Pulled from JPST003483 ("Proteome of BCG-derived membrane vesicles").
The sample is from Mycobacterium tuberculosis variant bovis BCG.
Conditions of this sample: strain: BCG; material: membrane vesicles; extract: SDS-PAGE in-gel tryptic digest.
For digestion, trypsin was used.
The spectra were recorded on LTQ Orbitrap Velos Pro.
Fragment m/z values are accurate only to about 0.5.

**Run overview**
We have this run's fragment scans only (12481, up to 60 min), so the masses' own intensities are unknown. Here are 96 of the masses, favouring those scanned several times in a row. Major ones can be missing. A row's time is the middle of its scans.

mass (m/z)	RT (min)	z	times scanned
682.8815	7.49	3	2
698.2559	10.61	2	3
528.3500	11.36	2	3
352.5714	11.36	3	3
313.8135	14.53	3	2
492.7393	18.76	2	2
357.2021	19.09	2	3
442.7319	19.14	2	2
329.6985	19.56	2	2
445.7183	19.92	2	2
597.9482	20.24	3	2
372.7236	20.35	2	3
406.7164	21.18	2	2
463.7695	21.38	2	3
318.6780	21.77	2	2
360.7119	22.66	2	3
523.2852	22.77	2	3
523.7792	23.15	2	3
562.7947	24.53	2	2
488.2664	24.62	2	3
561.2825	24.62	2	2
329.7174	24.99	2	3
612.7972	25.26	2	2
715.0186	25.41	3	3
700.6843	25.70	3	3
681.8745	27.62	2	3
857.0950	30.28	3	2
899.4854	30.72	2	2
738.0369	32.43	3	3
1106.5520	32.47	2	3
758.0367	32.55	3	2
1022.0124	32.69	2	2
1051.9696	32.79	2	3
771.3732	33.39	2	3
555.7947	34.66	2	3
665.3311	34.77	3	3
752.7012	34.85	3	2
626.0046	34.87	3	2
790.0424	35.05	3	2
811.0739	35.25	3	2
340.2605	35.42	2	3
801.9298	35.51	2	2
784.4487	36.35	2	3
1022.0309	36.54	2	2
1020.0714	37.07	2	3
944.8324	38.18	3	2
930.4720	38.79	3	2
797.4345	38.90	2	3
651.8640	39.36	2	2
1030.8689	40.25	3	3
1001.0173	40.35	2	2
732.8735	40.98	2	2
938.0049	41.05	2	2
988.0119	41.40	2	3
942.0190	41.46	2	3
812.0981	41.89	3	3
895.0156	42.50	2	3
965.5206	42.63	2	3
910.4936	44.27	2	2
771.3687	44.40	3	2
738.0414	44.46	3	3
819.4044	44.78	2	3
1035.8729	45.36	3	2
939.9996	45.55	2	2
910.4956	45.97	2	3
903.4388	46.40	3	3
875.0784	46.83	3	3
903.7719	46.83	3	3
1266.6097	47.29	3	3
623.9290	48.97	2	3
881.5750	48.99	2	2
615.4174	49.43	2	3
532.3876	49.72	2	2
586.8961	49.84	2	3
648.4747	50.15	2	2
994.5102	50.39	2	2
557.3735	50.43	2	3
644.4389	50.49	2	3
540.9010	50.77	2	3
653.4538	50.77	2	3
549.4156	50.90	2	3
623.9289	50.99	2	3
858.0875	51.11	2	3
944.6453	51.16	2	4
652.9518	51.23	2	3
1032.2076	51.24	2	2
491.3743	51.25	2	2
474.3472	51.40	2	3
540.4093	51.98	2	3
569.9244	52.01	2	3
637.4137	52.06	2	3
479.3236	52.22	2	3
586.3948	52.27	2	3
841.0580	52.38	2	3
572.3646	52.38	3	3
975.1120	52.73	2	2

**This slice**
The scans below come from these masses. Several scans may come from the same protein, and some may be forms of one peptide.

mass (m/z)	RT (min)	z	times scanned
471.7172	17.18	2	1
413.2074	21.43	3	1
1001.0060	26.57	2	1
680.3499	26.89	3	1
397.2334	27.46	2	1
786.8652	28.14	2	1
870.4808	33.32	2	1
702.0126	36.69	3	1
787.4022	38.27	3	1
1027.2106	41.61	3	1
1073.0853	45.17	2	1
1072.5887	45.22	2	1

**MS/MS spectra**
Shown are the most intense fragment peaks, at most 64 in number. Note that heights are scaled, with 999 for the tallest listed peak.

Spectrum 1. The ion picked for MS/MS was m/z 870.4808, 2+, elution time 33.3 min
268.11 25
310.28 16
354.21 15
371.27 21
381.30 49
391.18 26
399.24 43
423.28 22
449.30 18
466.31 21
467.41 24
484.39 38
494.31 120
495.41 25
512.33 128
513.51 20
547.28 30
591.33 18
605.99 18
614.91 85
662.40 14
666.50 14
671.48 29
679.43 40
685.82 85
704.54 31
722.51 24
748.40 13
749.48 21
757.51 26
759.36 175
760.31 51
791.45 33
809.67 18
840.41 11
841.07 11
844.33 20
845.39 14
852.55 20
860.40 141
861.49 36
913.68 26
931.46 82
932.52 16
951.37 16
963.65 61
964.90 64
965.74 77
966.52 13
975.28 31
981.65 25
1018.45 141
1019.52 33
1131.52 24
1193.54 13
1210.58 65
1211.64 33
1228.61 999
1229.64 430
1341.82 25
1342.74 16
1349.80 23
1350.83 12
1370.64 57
Candidates: {"LLATLPISATPDGVSER": "99%"}
Protein: Epoxide hydrolase EphH (ephH, O53388)
Peak assignments: {"a4": 371.27, "b4-18": 381.30, "y3": 391.18, "b4": 399.24, "y9^2+": 466.31, "a5": 484.39, "b5-18": 494.31, "b5-18 13C": 495.41, "b5": 512.33, "b5 13C": 513.51, "y5": 547.28, "b6-18": 591.33, "y12^2+": 614.91, "y13^2+": 671.48, "b7-18": 704.54, "b7": 722.51, "y15^2+": 757.51, "y7": 759.36, "y7 13C": 760.31, "b8-18": 791.45, "y8": 860.40, "y9": 931.46, "y9 13C": 932.52, "b10-18": 963.65, "b10": 981.65, "y10": 1018.45, "y10 13C": 1019.52, "y11": 1131.52, "y12-18": 1210.58, "y12": 1228.61, "y12 13C": 1229.64, "y13": 1341.82, "y13 13C": 1342.74, "b14": 1349.80, "b14 13C": 1350.83}

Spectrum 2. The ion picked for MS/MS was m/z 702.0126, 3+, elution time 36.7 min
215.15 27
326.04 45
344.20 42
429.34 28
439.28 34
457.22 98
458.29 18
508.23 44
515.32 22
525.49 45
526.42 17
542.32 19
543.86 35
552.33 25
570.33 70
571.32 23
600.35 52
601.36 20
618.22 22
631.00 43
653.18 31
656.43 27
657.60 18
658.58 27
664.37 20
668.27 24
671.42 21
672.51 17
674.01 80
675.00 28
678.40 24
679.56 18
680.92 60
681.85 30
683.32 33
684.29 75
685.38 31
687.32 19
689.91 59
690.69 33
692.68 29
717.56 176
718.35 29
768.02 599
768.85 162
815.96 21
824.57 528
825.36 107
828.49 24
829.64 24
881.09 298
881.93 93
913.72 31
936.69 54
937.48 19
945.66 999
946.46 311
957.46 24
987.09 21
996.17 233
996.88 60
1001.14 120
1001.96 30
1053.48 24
Candidates: {"ITELITSFIEEC[+57.0215]C[+57.0215]PHVR": "99%"}
Protein: Epoxide hydrolase EphH (ephH, O53388)
Peak assignments: {"b2": 215.15, "b3": 344.20, "b4-18": 439.28, "b4": 457.22, "b4 13C": 458.29, "y4": 508.23, "b5-18": 552.33, "b5": 570.33, "b5 13C": 571.32, "y9^2+": 600.35, "y5": 668.27, "b6": 671.42, "y10^2+": 674.01, "y11^2+": 717.56, "y12^2+": 768.02, "y13^2+": 824.57, "y6": 828.49, "y14^2+": 881.09, "y15^2+": 945.66, "y7": 957.46, "y16^2+": 996.17}

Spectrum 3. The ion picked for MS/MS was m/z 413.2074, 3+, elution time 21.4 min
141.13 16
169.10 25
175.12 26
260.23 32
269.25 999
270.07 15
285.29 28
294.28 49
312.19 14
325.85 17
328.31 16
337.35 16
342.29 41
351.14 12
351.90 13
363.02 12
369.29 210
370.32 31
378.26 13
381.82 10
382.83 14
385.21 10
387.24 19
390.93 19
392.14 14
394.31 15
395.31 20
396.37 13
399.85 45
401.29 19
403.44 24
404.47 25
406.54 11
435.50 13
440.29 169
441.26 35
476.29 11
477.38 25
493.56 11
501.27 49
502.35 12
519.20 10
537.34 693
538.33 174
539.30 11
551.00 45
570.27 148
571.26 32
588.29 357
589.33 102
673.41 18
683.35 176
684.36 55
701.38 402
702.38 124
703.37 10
Candidates: {"HFTDSLPAGHR": "99%"}
Protein: Epoxide hydrolase EphH (ephH, O53388)
Peak assignments: {"y1": 175.12, "y5^2+": 269.25, "b2": 285.29, "y2-18": 294.28, "b6-18^2+": 342.29, "y3": 369.29, "y3 13C": 370.32, "b7^2+": 399.85, "y4": 440.29, "y4 13C": 441.26, "y9^2+": 477.38, "b4": 501.27, "b4 13C": 502.35, "y5": 537.34, "y5 13C": 538.33, "y10^2+": 551.00, "b5-18": 570.27, "b5-18 13C": 571.26, "b5": 588.29, "b5 13C": 589.33, "b6-18": 683.35, "b6-18 13C": 684.36, "b6": 701.38, "b6 13C": 702.38}

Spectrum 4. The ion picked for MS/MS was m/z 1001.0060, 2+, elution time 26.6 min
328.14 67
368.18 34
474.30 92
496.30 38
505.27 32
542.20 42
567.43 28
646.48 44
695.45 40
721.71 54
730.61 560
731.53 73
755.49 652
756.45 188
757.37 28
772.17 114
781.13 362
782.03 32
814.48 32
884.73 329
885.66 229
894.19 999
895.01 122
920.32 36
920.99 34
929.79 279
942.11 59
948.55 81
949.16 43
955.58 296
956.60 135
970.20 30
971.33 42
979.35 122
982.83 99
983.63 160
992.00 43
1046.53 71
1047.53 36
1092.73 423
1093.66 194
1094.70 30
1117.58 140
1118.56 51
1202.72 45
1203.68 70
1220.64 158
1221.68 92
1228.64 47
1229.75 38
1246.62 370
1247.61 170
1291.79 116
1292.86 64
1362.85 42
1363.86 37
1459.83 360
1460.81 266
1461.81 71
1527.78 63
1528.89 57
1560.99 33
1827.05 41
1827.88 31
Candidates: {"[+42.0106]-TAPETPAAQHAEPAIAVER": "99%"}
Protein: Uncharacterized protein Rv1342c (Rv1342c, P9WM19)
Peak assignments: {"y4": 474.30, "b5": 542.20, "y12^2+": 646.48, "y14^2+": 730.61, "y7": 755.49, "y7 13C": 756.45, "y15-18^2+": 772.17, "y15^2+": 781.13, "y8": 884.73, "y8 13C": 885.66, "y17^2+": 894.19, "y18^2+": 929.79, "y9": 955.58, "y9 13C": 956.60, "parent-18^2+": 992.00, "b10": 1046.53, "b10 13C": 1047.53, "y10": 1092.73, "y10 13C": 1093.66, "b11": 1117.58, "b11 13C": 1118.56, "y11-18": 1202.72, "y11-17": 1203.68, "y11": 1220.64, "y11 13C": 1221.68, "b12-18": 1228.64, "b12-18 13C": 1229.75, "b12": 1246.62, "b12 13C": 1247.61, "y12": 1291.79, "y12 13C": 1292.86, "y13": 1362.85, "y13 13C": 1363.86, "y14": 1459.83, "y14 13C": 1460.81, "b15": 1527.78, "b15 13C": 1528.89, "y15": 1560.99, "b18": 1827.05, "b18 13C": 1827.88}

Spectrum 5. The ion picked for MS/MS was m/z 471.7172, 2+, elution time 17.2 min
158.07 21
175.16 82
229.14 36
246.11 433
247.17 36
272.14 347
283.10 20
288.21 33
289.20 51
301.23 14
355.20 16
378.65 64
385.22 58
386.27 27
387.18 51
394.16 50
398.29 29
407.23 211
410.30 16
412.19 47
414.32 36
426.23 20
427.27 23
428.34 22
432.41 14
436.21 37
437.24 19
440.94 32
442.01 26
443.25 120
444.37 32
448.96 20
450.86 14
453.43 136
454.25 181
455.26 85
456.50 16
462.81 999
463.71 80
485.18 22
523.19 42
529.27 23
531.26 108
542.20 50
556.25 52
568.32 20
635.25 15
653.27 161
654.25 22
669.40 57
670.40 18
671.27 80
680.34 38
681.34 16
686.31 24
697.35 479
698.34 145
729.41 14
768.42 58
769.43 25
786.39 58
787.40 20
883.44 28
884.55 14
Candidates: {"[+42.0106]-SGPQGSDPR": "98%"}
Protein: Uncharacterized protein Rv2091c (Rv2091c, P9WLJ5)
Peak assignments: {"y1-17": 158.07, "y1": 175.16, "y2": 272.14, "y7^2+": 378.65, "y3": 387.18, "b4-18": 394.16, "y8^2+": 407.23, "b4": 412.19, "parent-18^2+": 462.81, "y5": 531.26, "b6": 556.25, "b7-18": 653.27, "b7": 671.27, "b8": 768.42, "b8 13C": 769.43}

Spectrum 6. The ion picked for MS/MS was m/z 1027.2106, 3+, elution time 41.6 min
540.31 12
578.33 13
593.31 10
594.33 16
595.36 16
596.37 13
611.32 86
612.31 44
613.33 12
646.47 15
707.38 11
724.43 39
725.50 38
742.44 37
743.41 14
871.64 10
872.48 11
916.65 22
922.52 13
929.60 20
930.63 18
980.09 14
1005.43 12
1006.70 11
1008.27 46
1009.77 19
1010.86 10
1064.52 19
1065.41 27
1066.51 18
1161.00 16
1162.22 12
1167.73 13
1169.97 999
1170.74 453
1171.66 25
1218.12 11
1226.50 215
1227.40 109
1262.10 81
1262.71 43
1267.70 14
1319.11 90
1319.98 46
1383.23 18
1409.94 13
Candidates: {"ESVQNAIPILGAFVTSSVVTHPADGTVELK": "90%"}
Protein: Uncharacterized protein Rv0479c (Rv0479c, P9WKV7)
Peak assignments: {"b6-18": 611.32, "b7-18": 724.43, "b7": 742.44, "b7 13C": 743.41, "y9": 929.60, "y20^2+": 1008.27, "b10": 1065.41, "y23^2+": 1169.97, "y24^2+": 1226.50, "y25^2+": 1262.10, "y26^2+": 1319.11}

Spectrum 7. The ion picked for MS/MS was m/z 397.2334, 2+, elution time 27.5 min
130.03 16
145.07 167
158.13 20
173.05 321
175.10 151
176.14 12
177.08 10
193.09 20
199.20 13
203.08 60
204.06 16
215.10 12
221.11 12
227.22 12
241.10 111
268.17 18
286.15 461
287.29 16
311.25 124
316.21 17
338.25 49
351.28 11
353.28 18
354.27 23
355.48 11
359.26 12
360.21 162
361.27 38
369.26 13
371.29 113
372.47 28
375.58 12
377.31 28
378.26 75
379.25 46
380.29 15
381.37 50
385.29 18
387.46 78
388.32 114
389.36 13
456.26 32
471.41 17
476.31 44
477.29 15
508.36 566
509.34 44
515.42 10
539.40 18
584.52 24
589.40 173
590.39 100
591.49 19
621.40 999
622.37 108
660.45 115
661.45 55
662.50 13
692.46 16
Candidates: {"TALLGYR": "99%"}
Protein: Uncharacterized protein Rv1342c (Rv1342c, P9WM19)
Peak assignments: {"a2": 145.07, "y1-17": 158.13, "b2": 173.05, "y1": 175.10, "b3": 286.15, "y5^2+": 311.25, "y2": 338.25, "a4": 371.29, "y3-18": 377.31, "y3-17": 378.26, "b4-18": 381.37, "parent-18^2+": 388.32, "b5": 456.26, "y4": 508.36, "y4 13C": 509.34, "y5": 621.40, "y5 13C": 622.37}

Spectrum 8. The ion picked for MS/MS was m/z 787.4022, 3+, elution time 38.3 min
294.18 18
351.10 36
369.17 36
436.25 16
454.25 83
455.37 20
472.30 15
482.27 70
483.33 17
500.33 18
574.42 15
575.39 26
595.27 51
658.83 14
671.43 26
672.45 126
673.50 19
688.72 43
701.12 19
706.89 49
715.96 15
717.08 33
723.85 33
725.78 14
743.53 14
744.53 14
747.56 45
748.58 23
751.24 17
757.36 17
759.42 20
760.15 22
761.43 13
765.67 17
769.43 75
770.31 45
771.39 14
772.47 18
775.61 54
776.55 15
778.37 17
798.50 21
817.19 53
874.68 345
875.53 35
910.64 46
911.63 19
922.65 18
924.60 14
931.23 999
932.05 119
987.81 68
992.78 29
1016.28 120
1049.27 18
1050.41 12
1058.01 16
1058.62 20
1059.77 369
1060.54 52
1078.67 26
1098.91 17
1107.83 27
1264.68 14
Candidates: {"ELSGIIDDAAHC[+57.0215]PAYFQLLVK": "99%"}
Protein: Epoxide hydrolase EphH (ephH, O53388)
Peak assignments: {"b4-18": 369.17, "y4-18": 454.25, "b5-18": 482.27, "b5-18 13C": 483.33, "b6-18": 595.27, "y19^3+": 706.89, "y12^2+": 723.85, "y6": 747.56, "y6 13C": 748.58, "y13^2+": 759.42, "b15-18^2+": 798.50, "y14^2+": 817.19, "y15^2+": 874.68, "y7": 910.64, "y7 13C": 911.63, "y16^2+": 931.23, "y17^2+": 987.81, "y18^2+": 1016.28, "y19^2+": 1059.77, "y9": 1078.67}

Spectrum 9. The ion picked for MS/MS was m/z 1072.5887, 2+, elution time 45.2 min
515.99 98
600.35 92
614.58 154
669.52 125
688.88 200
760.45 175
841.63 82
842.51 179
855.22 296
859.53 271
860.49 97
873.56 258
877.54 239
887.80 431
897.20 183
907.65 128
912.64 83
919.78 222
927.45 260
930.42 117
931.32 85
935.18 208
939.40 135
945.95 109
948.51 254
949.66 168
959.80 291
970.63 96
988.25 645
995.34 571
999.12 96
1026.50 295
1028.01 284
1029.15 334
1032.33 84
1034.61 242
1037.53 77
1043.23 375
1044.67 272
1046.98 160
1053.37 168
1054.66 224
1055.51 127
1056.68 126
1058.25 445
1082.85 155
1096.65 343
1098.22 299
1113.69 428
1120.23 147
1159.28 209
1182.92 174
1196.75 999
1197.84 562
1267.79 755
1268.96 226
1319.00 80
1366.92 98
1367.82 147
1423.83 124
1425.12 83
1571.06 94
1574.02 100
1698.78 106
Candidates: {"DQATASFGVAPLLLWQVATR": "90%"}
Protein: Uncharacterized protein Rv0479c (Rv0479c, P9WKV7)
Peak assignments: {"y6": 760.45, "b9-18": 859.53, "y7": 873.56, "b9": 877.54, "b10-18": 930.42, "b10-18 13C": 931.32, "b10": 948.51, "b10 13C": 949.66, "y10": 1196.75, "y10 13C": 1197.84, "y11": 1267.79, "y11 13C": 1268.96, "y12": 1366.92, "b14-17": 1367.82, "y13": 1423.83, "y14": 1571.06}

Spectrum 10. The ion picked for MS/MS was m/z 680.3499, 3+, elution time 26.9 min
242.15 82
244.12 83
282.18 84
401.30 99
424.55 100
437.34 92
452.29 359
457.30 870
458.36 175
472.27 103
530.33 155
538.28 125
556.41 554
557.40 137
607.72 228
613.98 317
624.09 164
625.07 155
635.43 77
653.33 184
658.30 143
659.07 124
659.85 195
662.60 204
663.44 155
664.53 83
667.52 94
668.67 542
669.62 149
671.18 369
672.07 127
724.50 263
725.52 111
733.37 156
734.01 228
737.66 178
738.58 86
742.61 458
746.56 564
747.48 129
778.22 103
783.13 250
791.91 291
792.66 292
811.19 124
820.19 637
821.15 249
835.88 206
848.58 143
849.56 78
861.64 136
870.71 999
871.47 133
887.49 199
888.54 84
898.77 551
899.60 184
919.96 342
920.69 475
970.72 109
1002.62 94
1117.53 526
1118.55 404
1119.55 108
Candidates: {"VTVTFQDNKGTYEVGRPQ": "99%"}
Protein: Uncharacterized protein Rv2091c (Rv2091c, P9WLJ5)
Peak assignments: {"y2": 244.12, "b3-18": 282.18, "b4": 401.30, "y4": 457.30, "y4 13C": 458.36, "b5-18": 530.33, "y5-18": 538.28, "y5": 556.41, "y5 13C": 557.40, "y16^3+": 613.98, "b6-18": 658.30, "b13-18^2+": 733.37, "b13^2+": 742.61, "y13^2+": 746.56, "b14^2+": 791.91, "y14^2+": 820.19, "y7": 848.58, "y7 13C": 849.56, "y15^2+": 870.71, "b8-18": 887.49, "b8-18 13C": 888.54, "b16^2+": 898.77, "y16^2+": 919.96, "y17^2+": 970.72}

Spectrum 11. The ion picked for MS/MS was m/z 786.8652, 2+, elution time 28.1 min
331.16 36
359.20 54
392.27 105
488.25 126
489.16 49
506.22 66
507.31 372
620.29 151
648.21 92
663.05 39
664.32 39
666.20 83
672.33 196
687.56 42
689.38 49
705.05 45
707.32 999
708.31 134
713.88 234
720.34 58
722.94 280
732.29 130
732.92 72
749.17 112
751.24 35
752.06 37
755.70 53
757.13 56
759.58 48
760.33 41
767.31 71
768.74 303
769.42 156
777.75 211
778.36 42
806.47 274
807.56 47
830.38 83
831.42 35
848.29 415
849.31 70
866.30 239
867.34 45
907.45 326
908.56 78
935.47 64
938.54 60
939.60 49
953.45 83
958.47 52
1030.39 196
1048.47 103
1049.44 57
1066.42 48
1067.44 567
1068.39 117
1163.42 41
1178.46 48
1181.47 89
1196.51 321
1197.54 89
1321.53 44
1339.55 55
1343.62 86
Candidates: {"GATFEC[+57.0215]TVSIDGTSK": "99%"}
Protein: Uncharacterized protein Rv2091c (Rv2091c, P9WLJ5)
Peak assignments: {"b4-18": 359.20, "y4": 392.27, "b5-18": 488.25, "b5": 506.22, "y5": 507.31, "y6": 620.29, "b6-18": 648.21, "b6": 666.20, "y12^2+": 672.33, "y7-18": 689.38, "y7": 707.32, "y7 13C": 708.31, "y13-18^2+": 713.88, "y13^2+": 722.94, "b7-18": 749.17, "b7": 767.31, "parent-18^2+": 777.75, "y8": 806.47, "y8 13C": 807.56, "b8-18": 848.29, "b8-18 13C": 849.31, "b8": 866.30, "b8 13C": 867.34, "y9": 907.45, "y9 13C": 908.56, "b9-18": 935.47, "b9": 953.45, "b10-18": 1048.47, "b10": 1066.42, "y10": 1067.44, "y10 13C": 1068.39, "b11-18": 1163.42, "y11-18": 1178.46, "b11": 1181.47, "y11": 1196.51, "y11 13C": 1197.54, "b13-18": 1321.53, "b13": 1339.55, "y12": 1343.62}

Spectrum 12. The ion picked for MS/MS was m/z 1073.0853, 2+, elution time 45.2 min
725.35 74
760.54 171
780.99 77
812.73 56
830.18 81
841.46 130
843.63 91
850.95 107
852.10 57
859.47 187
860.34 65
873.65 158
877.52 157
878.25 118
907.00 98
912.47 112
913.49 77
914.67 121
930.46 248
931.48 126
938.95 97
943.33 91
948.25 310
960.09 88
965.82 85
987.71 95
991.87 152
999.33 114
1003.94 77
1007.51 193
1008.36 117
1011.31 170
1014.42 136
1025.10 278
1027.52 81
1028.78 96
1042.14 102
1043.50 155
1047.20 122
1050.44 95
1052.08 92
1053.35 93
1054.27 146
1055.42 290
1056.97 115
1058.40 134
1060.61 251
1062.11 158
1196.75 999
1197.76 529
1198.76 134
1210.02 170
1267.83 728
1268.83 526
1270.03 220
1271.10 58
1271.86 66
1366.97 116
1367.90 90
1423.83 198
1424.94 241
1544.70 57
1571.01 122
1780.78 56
Candidates: {"DQATASFGVAPLLLWQVATR with an M+1 precursor": "90%"}
Protein: Uncharacterized protein Rv0479c (Rv0479c, P9WKV7)
Peak assignments: {"y6": 760.54, "b9-18": 859.47, "y7": 873.65, "b9": 877.52, "b10-18": 930.46, "b10": 948.25, "b11-18": 1027.52, "y10": 1196.75, "y10 13C": 1197.76, "y11": 1267.83, "y11 13C": 1268.83, "b13": 1271.86, "y12": 1366.97, "y12 13C": 1367.90, "y13": 1423.83, "y14 or b15": 1571.01}

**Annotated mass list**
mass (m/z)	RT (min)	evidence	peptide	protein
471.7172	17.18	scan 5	[+42.0106]-SGPQGSDPR	Rv2091c
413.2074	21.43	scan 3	HFTDSLPAGHR	ephH
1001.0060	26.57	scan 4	[+42.0106]-TAPETPAAQHAEPAIAVER	Rv1342c
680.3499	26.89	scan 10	VTVTFQDNKGTYEVGRPQ	Rv2091c
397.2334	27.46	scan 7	TALLGYR	Rv1342c
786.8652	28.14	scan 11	GATFEC[+57.0215]TVSIDGTSK	Rv2091c
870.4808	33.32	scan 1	LLATLPISATPDGVSER	ephH
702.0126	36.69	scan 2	ITELITSFIEEC[+57.0215]C[+57.0215]PHVR	ephH
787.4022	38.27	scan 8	ELSGIIDDAAHC[+57.0215]PAYFQLLVK	ephH
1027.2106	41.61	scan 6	ESVQNAIPILGAFVTSSVVTHPADGTVELK	Rv0479c
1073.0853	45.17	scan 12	DQATASFGVAPLLLWQVATR with an M+1 precursor	Rv0479c
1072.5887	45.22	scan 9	DQATASFGVAPLLLWQVATR	Rv0479c

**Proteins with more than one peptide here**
- Scans 1, 2, 3 and 8: 4 peptides of Epoxide hydrolase EphH (ephH, O53388). These scans cover residues 94-131, 167-177 and 196-212 of its 214 residues.
- Scans 4 and 7: 2 peptides of Uncharacterized protein Rv1342c (Rv1342c, P9WM19). These scans cover residues 2-20 and 23-29 of its 120 residues.
- Scans 5, 10 and 11: 3 peptides of Uncharacterized protein Rv2091c (Rv2091c, P9WLJ5). These scans cover residues 2-10, 211-225 and 227-244 of its 244 residues.
- Scans 6, 9 and 12: 2 peptides of Uncharacterized protein Rv0479c (Rv0479c, P9WKV7). These scans cover residues 153-172 and 229-258 of its 348 residues.